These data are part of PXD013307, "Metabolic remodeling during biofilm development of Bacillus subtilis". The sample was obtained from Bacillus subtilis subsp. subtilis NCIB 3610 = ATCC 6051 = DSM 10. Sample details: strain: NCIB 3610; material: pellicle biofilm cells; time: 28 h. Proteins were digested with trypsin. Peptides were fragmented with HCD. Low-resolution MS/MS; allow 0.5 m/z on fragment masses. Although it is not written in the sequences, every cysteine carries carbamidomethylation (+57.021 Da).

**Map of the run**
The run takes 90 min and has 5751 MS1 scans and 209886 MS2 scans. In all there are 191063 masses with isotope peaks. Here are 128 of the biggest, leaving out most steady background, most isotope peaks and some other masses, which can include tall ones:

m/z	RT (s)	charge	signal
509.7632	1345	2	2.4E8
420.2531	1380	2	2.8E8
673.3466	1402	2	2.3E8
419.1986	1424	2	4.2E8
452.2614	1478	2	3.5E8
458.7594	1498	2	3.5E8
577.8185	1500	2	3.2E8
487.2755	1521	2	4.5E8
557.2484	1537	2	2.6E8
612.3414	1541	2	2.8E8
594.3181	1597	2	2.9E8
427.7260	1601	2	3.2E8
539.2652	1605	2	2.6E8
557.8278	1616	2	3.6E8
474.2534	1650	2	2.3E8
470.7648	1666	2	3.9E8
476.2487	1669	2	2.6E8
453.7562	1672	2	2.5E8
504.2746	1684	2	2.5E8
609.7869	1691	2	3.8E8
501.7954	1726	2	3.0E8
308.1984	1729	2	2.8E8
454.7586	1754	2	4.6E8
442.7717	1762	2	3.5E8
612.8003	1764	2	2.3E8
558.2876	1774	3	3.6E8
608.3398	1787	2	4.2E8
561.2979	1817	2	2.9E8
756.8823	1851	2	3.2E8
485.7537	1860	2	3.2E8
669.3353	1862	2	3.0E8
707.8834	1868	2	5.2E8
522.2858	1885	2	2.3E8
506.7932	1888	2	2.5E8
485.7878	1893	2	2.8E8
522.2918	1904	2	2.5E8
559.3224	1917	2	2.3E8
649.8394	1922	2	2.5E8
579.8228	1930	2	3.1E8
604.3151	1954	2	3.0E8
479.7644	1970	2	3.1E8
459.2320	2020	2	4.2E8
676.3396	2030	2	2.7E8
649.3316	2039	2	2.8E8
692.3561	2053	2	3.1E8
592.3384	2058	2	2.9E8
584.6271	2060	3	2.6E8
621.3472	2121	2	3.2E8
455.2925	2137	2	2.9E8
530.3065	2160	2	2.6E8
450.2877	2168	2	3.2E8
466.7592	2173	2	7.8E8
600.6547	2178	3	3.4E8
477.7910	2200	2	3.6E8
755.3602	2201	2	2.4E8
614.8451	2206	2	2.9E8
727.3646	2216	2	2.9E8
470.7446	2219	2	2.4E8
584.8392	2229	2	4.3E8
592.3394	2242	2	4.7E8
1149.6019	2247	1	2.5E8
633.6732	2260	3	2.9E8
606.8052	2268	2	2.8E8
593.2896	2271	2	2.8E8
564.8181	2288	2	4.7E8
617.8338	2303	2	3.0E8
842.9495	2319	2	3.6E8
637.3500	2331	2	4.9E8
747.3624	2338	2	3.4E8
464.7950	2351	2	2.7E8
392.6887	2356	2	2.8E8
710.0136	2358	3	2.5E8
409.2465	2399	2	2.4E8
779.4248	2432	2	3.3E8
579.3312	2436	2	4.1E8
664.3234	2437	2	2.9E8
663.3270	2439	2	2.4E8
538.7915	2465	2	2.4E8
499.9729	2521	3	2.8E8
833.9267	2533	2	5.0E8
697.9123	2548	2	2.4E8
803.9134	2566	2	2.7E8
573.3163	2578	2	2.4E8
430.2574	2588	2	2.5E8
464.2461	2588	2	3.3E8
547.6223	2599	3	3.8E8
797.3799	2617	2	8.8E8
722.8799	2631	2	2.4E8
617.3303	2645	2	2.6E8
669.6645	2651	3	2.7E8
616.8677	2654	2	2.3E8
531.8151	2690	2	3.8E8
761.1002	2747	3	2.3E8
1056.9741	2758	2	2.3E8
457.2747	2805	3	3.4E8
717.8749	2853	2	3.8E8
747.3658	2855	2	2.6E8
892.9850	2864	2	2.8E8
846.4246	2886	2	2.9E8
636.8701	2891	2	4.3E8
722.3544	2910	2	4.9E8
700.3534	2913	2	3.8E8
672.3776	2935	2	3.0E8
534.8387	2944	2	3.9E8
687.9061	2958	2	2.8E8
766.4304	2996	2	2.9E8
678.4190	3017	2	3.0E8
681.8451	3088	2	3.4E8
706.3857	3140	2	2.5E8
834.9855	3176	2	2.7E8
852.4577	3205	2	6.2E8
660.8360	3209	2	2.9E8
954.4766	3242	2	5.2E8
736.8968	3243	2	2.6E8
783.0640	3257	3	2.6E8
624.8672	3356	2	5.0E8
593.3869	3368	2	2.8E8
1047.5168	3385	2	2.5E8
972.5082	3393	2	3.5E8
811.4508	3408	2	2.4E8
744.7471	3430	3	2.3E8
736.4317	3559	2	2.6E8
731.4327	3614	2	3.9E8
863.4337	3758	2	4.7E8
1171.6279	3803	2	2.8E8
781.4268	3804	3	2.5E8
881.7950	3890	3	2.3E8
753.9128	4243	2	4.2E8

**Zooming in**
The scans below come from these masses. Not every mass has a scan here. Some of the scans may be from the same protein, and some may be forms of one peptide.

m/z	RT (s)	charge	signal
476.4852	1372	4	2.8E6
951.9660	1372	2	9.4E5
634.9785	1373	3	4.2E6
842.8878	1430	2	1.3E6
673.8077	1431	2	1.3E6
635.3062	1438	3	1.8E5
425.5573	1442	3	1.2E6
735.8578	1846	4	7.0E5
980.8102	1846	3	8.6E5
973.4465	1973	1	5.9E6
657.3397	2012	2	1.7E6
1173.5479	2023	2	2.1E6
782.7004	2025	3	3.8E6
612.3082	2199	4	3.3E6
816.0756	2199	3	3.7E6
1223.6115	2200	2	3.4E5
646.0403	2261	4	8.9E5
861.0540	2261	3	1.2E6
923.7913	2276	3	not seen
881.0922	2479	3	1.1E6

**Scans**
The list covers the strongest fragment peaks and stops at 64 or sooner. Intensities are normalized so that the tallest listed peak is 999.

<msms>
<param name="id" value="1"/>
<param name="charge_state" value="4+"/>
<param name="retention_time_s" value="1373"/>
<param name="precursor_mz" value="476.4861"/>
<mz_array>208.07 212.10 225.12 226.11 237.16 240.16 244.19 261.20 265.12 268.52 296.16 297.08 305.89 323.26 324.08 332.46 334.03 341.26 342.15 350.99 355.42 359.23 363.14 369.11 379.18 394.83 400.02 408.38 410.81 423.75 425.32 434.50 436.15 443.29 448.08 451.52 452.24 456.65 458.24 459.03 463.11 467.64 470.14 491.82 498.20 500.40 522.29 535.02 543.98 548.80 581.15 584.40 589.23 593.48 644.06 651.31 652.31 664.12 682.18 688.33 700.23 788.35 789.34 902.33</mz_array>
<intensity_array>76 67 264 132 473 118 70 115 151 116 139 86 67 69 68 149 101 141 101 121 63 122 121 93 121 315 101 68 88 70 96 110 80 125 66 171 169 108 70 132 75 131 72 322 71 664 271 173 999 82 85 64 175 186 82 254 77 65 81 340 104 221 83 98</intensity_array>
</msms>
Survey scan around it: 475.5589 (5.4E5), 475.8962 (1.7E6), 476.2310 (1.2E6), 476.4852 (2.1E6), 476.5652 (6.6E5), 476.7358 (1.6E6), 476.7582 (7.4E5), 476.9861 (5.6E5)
Interpretation: EKEETTVSPNHEYALR [secure]
Source protein: Stage VI sporulation protein D (spoVID, P37963)
Fragment assignments:
- y3, 359.23
- y4, 522.29
- y5, 651.31
- y6, 788.35
- y6^2, 394.83
- y7, 902.33
- y8^2, 500.40
- y8^3, 334.03
- y9^2, 543.98
- y9^3, 363.14
- y10^2, 593.48
- y11^2, 644.06
- y3-H2O, 341.26
- y10-H2O^2, 584.40
- b2-H2O, 240.16
- b3-H2O, 369.11
- b4-H2O, 498.20
- b6-H2O, 700.23
- y5 13C, 652.31
- y6 13C, 789.34

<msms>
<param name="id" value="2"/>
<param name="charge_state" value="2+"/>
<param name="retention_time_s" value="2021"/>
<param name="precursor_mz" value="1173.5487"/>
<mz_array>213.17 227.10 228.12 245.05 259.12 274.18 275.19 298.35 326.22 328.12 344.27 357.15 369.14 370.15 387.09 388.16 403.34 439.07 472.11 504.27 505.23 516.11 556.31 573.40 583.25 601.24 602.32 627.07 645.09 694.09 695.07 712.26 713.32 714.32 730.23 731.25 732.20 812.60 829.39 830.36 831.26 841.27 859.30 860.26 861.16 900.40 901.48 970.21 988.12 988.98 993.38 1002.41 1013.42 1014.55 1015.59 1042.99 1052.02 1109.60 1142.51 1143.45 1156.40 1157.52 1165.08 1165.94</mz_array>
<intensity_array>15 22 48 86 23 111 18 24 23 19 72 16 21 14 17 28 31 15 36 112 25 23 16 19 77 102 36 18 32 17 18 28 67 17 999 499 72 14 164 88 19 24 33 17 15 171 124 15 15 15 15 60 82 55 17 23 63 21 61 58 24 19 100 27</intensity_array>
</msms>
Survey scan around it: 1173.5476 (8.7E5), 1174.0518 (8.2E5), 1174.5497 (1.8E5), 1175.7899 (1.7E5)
Interpretation: EDVKEEEESEELAVPETEVR [secure]
Source protein: Stage VI sporulation protein D (spoVID, P37963)
Fragment assignments:
- y2, 274.18
- y4, 504.27
- y7, 829.39
- y8, 900.40
- y9, 1013.42
- y10, 1142.51
- b2, 245.05
- b4, 472.11
- b5, 601.24
- b7, 859.30
- b2-H2O, 227.10
- b3-H2O, 326.22
- b5-H2O, 583.25
- b7-H2O, 841.27
- b6 or y6, 730.23
- y4 13C, 505.23
- b5 13C, 602.32
- y7 13C, 830.36
- b7 13C, 860.26
- y8 13C, 901.48
- y9 13C, 1014.55

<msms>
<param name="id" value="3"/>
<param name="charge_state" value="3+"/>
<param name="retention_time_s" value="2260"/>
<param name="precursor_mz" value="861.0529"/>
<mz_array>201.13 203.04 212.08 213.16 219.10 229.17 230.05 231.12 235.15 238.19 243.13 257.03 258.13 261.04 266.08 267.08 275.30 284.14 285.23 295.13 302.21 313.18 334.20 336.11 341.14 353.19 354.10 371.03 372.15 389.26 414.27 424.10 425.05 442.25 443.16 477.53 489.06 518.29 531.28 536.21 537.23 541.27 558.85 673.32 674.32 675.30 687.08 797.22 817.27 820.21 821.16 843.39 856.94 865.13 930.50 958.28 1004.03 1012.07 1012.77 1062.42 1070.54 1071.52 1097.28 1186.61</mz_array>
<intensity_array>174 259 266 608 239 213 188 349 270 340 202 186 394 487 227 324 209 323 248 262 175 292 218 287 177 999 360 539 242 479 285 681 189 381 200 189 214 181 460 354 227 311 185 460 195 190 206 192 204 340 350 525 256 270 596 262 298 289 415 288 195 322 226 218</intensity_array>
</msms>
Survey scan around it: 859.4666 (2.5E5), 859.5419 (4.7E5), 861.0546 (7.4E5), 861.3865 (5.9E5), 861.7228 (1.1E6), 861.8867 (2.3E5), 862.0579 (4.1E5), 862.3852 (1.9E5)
Interpretation: ETASAVYMENDNADLHFHFNQK [secure]
Source protein: Stage VI sporulation protein D (spoVID, P37963)
Fragment assignments:
- y2, 275.30
- y3, 389.26
- y4, 536.21
- y5, 673.32
- y6, 820.21
- y8, 1070.54
- y14^2, 865.13
- y15^2, 930.50
- y16^2, 1012.07
- b2, 231.12
- b3, 302.21
- y4-H2O, 518.29
- b2-H2O, 213.16
- b3-H2O, 284.14
- b5-H2O, 442.25
- b6-H2O, 541.27
- a2, 203.04
- y18^2 or b19^2, 1097.28
- y5 13C, 674.32

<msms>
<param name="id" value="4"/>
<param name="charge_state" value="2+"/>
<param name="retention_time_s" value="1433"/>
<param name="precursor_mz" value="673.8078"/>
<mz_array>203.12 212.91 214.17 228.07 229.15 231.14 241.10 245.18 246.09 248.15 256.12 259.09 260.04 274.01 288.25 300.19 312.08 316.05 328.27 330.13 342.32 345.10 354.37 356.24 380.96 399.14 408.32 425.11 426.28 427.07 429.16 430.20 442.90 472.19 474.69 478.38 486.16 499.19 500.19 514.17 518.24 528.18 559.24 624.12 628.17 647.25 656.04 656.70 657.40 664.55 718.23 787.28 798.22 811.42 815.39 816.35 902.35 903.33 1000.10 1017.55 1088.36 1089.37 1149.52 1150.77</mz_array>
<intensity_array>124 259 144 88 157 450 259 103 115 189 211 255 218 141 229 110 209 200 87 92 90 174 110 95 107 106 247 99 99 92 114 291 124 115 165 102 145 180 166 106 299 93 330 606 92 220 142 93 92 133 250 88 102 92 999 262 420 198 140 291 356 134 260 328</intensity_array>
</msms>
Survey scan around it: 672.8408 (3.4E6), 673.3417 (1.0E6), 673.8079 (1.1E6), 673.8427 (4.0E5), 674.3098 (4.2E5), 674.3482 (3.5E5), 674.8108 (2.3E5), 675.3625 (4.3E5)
Interpretation: EEADSPAETELR [secure]
Source protein: Stage VI sporulation protein D (spoVID, P37963)
Fragment assignments:
- y2, 288.25
- y4, 518.24
- y5, 647.25
- y6, 718.23
- y7, 815.39
- y7^2, 408.32
- y8, 902.35
- y9, 1017.55
- y10, 1088.36
- b2, 259.09
- b3, 330.13
- b2-H2O, 241.10
- b3-H2O, 312.08
- b5-H2O, 514.17
- a2, 231.14
- y7 13C, 816.35
- y8 13C, 903.33
- y10 13C, 1089.37

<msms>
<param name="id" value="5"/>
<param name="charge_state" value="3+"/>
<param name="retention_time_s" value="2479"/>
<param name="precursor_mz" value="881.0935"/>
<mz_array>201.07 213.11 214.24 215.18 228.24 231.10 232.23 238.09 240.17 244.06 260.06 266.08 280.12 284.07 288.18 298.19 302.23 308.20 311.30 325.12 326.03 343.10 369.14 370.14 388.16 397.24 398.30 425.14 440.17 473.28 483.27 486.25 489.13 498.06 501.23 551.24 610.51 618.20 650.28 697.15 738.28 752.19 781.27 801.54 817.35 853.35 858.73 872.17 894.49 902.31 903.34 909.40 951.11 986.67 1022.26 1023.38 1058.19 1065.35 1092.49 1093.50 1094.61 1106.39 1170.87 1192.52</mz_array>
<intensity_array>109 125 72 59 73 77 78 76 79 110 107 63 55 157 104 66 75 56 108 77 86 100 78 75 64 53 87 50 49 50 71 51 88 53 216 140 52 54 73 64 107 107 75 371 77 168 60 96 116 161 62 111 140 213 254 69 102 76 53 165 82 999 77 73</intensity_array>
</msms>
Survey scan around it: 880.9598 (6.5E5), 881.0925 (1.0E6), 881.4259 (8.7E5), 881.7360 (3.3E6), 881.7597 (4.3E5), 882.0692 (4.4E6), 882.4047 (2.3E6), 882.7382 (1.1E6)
Interpretation: ETAEPAAAIADVREEADSPAETELR [secure]
Source protein: Stage VI sporulation protein D (spoVID, P37963)
Fragment assignments:
- y2, 288.18
- y8, 902.31
- y13^2, 752.19
- y14^2, 801.54
- y16^2, 894.49
- y17^2, 951.11
- y18^2, 986.67
- y19^2, 1022.26
- y21^2, 1106.39
- y22^2, 1170.87
- b2, 231.10
- b3, 302.23
- y4-NH3, 501.23
- b2-H2O, 213.11
- b3-H2O, 284.07
- y8 13C, 903.34

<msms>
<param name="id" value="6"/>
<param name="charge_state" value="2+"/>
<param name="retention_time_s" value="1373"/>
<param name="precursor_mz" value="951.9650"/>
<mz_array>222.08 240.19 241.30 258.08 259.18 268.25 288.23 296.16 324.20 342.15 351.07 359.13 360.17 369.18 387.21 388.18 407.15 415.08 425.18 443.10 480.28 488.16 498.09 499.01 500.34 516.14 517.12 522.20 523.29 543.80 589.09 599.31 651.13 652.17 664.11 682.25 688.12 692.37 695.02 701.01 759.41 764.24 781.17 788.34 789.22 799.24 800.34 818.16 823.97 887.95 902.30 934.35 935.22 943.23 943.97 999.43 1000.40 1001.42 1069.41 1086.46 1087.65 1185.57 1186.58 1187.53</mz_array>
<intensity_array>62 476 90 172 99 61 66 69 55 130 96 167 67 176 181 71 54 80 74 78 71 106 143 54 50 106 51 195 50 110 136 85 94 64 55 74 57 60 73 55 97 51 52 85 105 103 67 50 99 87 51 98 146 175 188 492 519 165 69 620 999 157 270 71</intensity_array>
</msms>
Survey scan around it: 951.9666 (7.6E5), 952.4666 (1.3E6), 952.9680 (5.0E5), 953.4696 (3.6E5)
The same neutral mass as scan 1, at another charge and at about the same time. The peaks in common include scan 1's y4, y6, y7, y8^2 and y9^2.
Interpretation: EKEETTVSPNHEYALR [secure]
Source protein: Stage VI sporulation protein D (spoVID, P37963)
Fragment assignments:
- y2, 288.23
- y4, 522.20
- y6, 788.34
- y7, 902.30
- y8, 999.43
- y8^2, 500.34
- y9, 1086.46
- y9^2, 543.80
- y10, 1185.57
- b2, 258.08
- b3, 387.21
- b4, 516.14
- b9, 1001.42
- y3-NH3, 342.15
- y9-NH3, 1069.41
- b2-H2O, 240.19
- b3-H2O, 369.18
- b4-H2O, 498.09
- b5-H2O, 599.31
- b7-H2O, 799.24
- a4, 488.16
- y3 or a3, 359.13
- p-H2O^2, 943.23
- y4 13C, 523.29

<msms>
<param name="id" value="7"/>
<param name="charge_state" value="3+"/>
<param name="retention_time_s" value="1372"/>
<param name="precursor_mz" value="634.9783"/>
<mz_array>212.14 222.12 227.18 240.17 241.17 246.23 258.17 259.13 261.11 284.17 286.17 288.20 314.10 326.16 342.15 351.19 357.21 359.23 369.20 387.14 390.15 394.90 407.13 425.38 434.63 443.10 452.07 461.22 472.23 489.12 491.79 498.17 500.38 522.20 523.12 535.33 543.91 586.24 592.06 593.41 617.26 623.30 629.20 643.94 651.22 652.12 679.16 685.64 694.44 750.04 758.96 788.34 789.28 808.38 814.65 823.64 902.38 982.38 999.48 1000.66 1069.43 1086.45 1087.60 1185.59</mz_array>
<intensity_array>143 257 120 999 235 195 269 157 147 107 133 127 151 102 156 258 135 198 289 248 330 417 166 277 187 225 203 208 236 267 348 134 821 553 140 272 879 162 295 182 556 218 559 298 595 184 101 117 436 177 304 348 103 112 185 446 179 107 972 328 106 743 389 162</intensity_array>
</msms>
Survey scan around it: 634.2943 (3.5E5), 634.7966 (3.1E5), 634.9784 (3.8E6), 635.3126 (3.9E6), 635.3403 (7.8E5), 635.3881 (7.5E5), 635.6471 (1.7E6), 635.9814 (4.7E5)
Same neutral mass as scan 1, in a different charge state and at about the same time. The peaks in common include that scan's y5, y6, y6^2, y7, y8^2, y9^2, y10^2 and y11^2.
Interpretation: EKEETTVSPNHEYALR [secure]
Source protein: Stage VI sporulation protein D (spoVID, P37963)
Fragment assignments:
- y2, 288.20
- y3, 359.23
- y4, 522.20
- y5, 651.22
- y5^2, 326.16
- y6, 788.34
- y6^2, 394.90
- y7, 902.38
- y8, 999.48
- y8^2, 500.38
- y9, 1086.45
- y9^2, 543.91
- y10, 1185.59
- y10^2, 593.41
- y11^2, 643.94
- y12^2, 694.44
- y13^2, 758.96
- y14^2, 823.64
- y15^3, 592.06
- b2, 258.17
- b3, 387.14
- b5, 617.26
- b14^2, 808.38
- y3-NH3, 342.15
- y8-NH3, 982.38
- y9-NH3, 1069.43
- b3-H2O, 369.20
- b4-H2O, 498.17
- p-H2O^3, 629.20
- y4 13C, 523.12
- y5 13C, 652.12
- y6 13C, 789.28
- y8 13C, 1000.66
- y9 13C, 1087.60

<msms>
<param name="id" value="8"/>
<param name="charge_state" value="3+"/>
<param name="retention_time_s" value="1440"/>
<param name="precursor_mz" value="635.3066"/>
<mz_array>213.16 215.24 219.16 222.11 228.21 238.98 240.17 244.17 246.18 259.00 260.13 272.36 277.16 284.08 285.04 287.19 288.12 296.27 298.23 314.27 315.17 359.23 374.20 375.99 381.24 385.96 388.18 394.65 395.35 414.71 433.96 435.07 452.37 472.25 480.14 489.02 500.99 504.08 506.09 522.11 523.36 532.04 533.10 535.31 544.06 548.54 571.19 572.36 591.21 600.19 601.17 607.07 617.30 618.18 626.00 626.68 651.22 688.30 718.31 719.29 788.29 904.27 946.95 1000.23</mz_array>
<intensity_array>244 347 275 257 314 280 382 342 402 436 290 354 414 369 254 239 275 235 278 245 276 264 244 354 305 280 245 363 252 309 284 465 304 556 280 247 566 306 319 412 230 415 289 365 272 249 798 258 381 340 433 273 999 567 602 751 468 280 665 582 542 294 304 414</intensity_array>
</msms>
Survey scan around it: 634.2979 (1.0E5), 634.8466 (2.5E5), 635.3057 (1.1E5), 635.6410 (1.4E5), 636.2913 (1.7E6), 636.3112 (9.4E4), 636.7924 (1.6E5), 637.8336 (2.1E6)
Relative to scan 6, this peptide measures about 0.98 Da heavier. Recurring here: that scan's y2, y4 and y6.
Interpretation: EKEETTVSPN(+0.98)HEYALR [secure]
Source protein: Stage VI sporulation protein D (spoVID, P37963)
Fragment assignments:
- y2, 288.12
- y3, 359.23
- y4, 522.11
- y5, 651.22
- y6, 788.29
- y8, 1000.23
- b5, 617.30
- b6, 718.31
- b8, 904.27
- y8^2 or b9^2, 500.99

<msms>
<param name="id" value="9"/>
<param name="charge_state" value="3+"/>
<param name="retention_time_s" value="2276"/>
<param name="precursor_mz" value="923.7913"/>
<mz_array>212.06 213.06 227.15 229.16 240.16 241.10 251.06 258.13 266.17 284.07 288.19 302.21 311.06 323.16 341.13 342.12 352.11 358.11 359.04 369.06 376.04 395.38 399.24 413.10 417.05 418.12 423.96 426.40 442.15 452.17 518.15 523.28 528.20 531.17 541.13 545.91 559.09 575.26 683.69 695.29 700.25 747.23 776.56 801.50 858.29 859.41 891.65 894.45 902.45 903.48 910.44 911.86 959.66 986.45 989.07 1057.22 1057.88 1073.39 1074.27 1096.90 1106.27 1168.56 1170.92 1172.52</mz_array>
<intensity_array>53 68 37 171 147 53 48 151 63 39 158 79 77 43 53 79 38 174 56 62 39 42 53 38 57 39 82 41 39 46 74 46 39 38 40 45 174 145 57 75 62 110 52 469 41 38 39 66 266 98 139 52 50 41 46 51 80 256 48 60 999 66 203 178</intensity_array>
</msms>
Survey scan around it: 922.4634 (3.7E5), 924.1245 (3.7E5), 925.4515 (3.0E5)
Compared with scan 5, the neutral mass is about 128.09 Da heavier. The peaks in common include scan 5's y2, y8, y14^2, y16^2, y18^2, y21^2 and y22^2.
Interpretation: KETAEPAAAIADVREEADSPAETELR [secure]
Source protein: Stage VI sporulation protein D (spoVID, P37963)
Fragment assignments:
- y2, 288.19
- y8, 902.45
- y14^2, 801.50
- y16^2, 894.45
- y18^2, 986.45
- y21^2, 1106.27
- y22^2, 1170.92
- b2, 258.13
- b12, 1168.56
- y3-H2O, 399.24
- b2-H2O, 240.16
- b3-H2O, 341.13
- b3-NH3, 342.12
- y8 13C, 903.48

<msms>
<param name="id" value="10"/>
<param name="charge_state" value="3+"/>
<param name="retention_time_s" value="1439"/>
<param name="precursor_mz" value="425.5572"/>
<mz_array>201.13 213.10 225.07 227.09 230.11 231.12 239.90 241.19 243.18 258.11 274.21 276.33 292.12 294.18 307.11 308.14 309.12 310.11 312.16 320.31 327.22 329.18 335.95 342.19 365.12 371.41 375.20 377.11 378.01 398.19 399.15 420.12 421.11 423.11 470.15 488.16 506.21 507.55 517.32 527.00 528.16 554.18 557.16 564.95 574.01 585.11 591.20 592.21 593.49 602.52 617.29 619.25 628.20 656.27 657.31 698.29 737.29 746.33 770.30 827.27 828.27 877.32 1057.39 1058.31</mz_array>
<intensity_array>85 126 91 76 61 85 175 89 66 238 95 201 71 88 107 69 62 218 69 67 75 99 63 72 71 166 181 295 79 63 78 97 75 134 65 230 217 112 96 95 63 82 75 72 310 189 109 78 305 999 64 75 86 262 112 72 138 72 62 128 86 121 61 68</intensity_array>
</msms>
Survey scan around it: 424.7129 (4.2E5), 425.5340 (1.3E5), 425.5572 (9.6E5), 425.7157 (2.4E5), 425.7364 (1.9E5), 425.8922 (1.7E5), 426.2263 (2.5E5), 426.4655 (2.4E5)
Interpretation: AGLREELETEK [secure]
Source protein: Stage VI sporulation protein D (spoVID, P37963)
Fragment assignments:
- y3, 377.11
- y4, 506.21
- y5, 619.25
- y5^2, 310.11
- y7, 877.32
- y8^2, 517.32
- y9^2, 574.01
- y10^2, 602.52
- b4, 398.19
- b6, 656.27
- y2-H2O, 258.11
- y4-H2O, 488.16
- y10-H2O^2, 593.49
- y3 13C, 378.01
- b6 13C, 657.31

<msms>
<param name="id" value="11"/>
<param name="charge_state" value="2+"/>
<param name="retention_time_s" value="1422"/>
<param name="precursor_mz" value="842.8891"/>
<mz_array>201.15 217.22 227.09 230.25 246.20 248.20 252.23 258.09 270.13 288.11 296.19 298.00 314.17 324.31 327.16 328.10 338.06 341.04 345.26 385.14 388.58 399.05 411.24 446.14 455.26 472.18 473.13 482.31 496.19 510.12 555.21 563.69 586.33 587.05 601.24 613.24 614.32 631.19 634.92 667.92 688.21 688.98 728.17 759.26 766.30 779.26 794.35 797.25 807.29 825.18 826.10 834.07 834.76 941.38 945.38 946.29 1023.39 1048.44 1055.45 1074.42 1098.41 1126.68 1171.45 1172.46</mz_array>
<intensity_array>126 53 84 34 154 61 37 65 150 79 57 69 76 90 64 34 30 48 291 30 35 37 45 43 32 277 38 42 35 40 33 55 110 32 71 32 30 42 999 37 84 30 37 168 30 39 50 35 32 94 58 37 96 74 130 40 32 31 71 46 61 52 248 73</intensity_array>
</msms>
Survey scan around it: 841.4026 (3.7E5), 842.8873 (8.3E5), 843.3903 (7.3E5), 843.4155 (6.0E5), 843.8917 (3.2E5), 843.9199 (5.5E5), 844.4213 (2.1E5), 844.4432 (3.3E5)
Interpretation: AESEPPESVASEPEAR [secure]
Source protein: Stage VI sporulation protein D (spoVID, P37963)
Fragment assignments:
- y2, 246.20
- y4, 472.18
- y5, 601.24
- y6, 688.21
- y7, 759.26
- y9, 945.38
- y10, 1074.42
- y11, 1171.45
- y11^2, 586.33
- y12^2, 634.92
- b2, 201.15
- b3, 288.11
- b3-H2O, 270.13
- b4-H2O, 399.05
- b5-H2O, 496.19
- p-NH3^2, 834.76
- y9 13C, 946.29
- y11 13C, 1172.46

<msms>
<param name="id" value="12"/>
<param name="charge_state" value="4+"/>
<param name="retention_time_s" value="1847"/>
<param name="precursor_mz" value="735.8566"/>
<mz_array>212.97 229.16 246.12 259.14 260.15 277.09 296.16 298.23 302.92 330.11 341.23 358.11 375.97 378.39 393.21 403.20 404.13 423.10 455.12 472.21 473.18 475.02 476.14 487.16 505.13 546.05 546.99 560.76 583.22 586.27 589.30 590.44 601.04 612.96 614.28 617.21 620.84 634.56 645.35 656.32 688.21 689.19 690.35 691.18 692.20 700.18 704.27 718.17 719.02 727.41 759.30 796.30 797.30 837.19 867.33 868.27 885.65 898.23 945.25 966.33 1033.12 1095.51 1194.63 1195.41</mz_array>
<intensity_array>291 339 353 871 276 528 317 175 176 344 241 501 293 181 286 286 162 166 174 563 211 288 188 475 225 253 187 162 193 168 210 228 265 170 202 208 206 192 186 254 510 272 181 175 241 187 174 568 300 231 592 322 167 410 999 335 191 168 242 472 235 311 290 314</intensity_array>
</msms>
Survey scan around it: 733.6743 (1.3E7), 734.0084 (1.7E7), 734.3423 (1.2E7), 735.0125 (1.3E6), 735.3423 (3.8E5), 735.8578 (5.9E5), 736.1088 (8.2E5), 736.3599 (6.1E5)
Against scan 11, this peptide measures about 1255.63 Da heavier. The peaks in common include scan 11's y2, y4, y5, y6, y7, y9 and y11^2.
Interpretation: AGLREELETEKAESEPPESVASEPEAR [probable]
Source protein: Stage VI sporulation protein D (spoVID, P37963)
Fragment assignments:
- y2, 246.12
- y4, 472.21
- y5, 601.04
- y6, 688.21
- y7, 759.30
- y9, 945.25
- y11^2, 586.27
- b6, 656.32
- b15^2, 837.19
- b16^2, 885.65
- y4-NH3, 455.12
- y5-H2O, 583.22
- b19-H2O^2, 1033.12
- y4 13C, 473.18
- y6 13C, 689.19

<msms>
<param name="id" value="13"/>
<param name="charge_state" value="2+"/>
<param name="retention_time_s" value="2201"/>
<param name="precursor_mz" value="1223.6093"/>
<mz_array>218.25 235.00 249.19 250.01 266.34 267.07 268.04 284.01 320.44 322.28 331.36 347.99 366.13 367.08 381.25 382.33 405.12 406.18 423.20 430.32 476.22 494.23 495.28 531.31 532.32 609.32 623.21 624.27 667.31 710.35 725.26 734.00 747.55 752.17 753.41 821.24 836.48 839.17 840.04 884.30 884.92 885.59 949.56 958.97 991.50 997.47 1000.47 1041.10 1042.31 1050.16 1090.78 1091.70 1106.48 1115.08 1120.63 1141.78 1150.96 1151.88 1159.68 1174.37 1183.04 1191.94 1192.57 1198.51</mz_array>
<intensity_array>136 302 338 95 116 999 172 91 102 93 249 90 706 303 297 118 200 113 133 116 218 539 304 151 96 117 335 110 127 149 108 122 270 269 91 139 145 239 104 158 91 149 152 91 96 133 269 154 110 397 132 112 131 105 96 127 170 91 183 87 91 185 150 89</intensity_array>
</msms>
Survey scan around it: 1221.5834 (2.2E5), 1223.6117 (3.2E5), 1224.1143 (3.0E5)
Interpretation: EHVGAEESPALEAELHSETVIAK [secure]
Source protein: Stage VI sporulation protein D (spoVID, P37963)
Fragment assignments:
- y2, 218.25
- y3, 331.36
- y4, 430.32
- y5, 531.31
- y7, 747.55
- y8, 884.30
- y9, 997.47
- y20^2, 1041.10
- y21^2, 1090.78
- b2, 267.07
- b3, 366.13
- b4, 423.20
- b5, 494.23
- b6, 623.21
- b7, 752.17
- b8, 839.17
- b11, 1120.63
- b2-H2O, 249.19
- b3-H2O, 347.99
- b4-H2O, 405.12
- b5-H2O, 476.22
- b8-H2O, 821.24
- b6 13C, 624.27
- b8 13C, 840.04

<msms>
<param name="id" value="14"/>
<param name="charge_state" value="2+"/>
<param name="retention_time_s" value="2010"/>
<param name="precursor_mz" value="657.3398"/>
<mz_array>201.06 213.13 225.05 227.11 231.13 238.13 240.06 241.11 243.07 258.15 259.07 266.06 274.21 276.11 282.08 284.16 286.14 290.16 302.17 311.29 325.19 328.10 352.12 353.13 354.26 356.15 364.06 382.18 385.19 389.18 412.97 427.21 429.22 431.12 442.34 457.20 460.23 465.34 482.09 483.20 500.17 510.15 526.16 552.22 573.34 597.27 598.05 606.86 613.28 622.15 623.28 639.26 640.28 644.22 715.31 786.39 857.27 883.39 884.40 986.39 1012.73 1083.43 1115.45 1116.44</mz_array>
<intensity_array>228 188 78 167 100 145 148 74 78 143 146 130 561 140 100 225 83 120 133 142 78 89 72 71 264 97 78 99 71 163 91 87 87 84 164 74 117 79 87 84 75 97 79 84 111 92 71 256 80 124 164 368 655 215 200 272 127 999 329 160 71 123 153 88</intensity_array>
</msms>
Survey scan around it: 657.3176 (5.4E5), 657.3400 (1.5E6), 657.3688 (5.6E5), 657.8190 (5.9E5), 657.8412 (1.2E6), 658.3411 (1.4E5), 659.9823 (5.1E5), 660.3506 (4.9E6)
Against scan 5, this peptide measures about 1327.59 Da lighter. Recurring here: that scan's b2 and b3. Moved by the same mass, divided by the ion's charge: scan 5's y21^2 to 442.34 (y9^2 here).
Interpretation: ETAEPAAAIADVR [secure]
Source protein: Stage VI sporulation protein D (spoVID, P37963)
Fragment assignments:
- y2, 274.21
- y3, 389.18
- y4, 460.23
- y5, 573.34
- y6, 644.22
- y7, 715.31
- y8, 786.39
- y9, 883.39
- y9^2, 442.34
- y11, 1083.43
- b2, 231.13
- b3, 302.17
- b4, 431.12
- b5-H2O, 510.15
- a5, 500.17
- y9 13C, 884.40

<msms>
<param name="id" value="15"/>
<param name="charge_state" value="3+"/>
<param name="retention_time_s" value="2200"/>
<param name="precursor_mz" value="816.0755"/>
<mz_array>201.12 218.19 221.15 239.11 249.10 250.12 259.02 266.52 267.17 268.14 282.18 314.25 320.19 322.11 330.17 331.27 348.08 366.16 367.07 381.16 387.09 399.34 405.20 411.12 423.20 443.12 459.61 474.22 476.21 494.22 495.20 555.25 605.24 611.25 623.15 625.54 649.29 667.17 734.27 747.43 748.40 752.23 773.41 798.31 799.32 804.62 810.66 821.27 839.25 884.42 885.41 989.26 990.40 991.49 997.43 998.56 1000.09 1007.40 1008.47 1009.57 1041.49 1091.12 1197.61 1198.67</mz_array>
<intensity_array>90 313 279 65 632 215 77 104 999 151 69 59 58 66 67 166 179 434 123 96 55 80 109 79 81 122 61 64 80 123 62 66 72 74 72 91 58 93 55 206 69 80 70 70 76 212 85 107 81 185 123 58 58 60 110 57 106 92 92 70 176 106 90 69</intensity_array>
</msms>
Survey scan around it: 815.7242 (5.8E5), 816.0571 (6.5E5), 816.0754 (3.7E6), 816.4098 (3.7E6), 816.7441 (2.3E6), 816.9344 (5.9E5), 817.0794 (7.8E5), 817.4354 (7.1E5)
The same neutral mass as scan 13, in a different charge state and at about the same time. Recurring here: scan 13's b6, b7, y2, y3, y7, y8, y9 and y20^2.
Interpretation: EHVGAEESPALEAELHSETVIAK [secure]
Source protein: Stage VI sporulation protein D (spoVID, P37963)
Fragment assignments:
- y2, 218.19
- y3, 331.27
- y7, 747.43
- y8, 884.42
- y9, 997.43
- y11, 1197.61
- y15^2, 804.62
- y20^2, 1041.49
- b2, 267.17
- b3, 366.16
- b4, 423.20
- b5, 494.22
- b6, 623.15
- b7, 752.23
- b10, 1007.40
- b12^2, 625.54
- y2-NH3, 201.12
- y3-NH3, 314.25
- b2-H2O, 249.10
- b3-H2O, 348.08
- b4-H2O, 405.20
- b5-H2O, 476.21
- b6-H2O, 605.24
- b7-H2O, 734.27
- b8-H2O, 821.27
- b19-H2O^2, 1000.09
- a2, 239.11
- y12^3 or y8^2, 443.12
- b3 13C, 367.07
- y7 13C, 748.40
- y8 13C, 885.41
- y9 13C, 998.56
- y11 13C, 1198.67

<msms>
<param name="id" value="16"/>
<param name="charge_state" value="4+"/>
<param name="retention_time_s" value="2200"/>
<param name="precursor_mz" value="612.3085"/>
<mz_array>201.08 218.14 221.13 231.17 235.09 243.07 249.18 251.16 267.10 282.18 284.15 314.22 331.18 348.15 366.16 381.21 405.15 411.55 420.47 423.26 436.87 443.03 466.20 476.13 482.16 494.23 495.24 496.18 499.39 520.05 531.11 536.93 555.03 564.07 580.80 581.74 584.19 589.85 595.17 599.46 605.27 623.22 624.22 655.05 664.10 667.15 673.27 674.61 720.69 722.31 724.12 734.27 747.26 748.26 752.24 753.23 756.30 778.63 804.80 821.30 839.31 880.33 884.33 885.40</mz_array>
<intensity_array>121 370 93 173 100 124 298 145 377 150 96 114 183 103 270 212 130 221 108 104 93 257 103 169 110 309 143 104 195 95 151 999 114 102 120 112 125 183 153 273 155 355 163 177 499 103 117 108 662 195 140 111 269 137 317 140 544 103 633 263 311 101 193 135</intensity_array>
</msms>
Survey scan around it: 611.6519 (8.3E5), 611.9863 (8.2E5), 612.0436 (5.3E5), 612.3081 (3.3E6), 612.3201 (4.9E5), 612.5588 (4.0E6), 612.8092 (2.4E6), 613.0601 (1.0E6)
The same neutral mass as scan 15, in a different charge state and at about the same time. The peaks in common include that scan's b2, b3, b5, b6, b7, y2, y3 and y15^2.
Interpretation: EHVGAEESPALEAELHSETVIAK [secure]
Source protein: Stage VI sporulation protein D (spoVID, P37963)
Fragment assignments:
- y2, 218.14
- y3, 331.18
- y9^2, 499.39
- y11^2, 599.46
- y12^2, 664.10
- y13^2, 720.69
- y14^2, 756.30
- y15^2, 804.80
- y15^3, 536.93
- b2, 267.10
- b3, 366.16
- b5, 494.23
- b6, 623.22
- b7, 752.24
- b8, 839.31
- y2-NH3, 201.08
- b3-H2O, 348.15
- b4-H2O, 405.15
- b5-H2O, 476.13
- b6-H2O, 605.27
- b7-H2O, 734.27
- b8-H2O, 821.30
- a5, 466.20
- b6 13C, 624.22
- b7 13C, 753.23

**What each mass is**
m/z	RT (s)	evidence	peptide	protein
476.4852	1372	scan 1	EKEETTVSPNHEYALR	spoVID
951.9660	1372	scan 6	EKEETTVSPNHEYALR	spoVID
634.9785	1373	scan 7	EKEETTVSPNHEYALR	spoVID
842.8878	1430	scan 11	AESEPPESVASEPEAR	spoVID
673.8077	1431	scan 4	EEADSPAETELR	spoVID
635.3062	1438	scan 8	EKEETTVSPN(+0.98)HEYALR	spoVID
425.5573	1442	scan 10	AGLREELETEK	spoVID
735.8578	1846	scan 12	AGLREELETEKAESEPPESVASEPEAR	spoVID
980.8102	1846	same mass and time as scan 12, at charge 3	AGLREELETEKAESEPPESVASEPEAR	spoVID
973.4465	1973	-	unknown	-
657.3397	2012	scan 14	ETAEPAAAIADVR	spoVID
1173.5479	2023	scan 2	EDVKEEEESEELAVPETEVR	spoVID
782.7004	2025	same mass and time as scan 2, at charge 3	EDVKEEEESEELAVPETEVR	spoVID
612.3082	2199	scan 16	EHVGAEESPALEAELHSETVIAK	spoVID
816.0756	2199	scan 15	EHVGAEESPALEAELHSETVIAK	spoVID
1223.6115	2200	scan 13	EHVGAEESPALEAELHSETVIAK	spoVID
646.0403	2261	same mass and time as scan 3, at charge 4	ETASAVYMENDNADLHFHFNQK	spoVID
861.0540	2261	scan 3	ETASAVYMENDNADLHFHFNQK	spoVID
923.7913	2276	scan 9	KETAEPAAAIADVREEADSPAETELR	spoVID
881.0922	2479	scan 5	ETAEPAAAIADVREEADSPAETELR	spoVID

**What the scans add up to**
- Scans 1, 2, 3, 4, 5, 6, 7, 8, 9, 10, 11, 12, 13, 14, 15 and 16: 11 peptides of Stage VI sporulation protein D (spoVID, P37963). These scans cover residues 199-245, 272-336 and 380-401 of its 575 residues.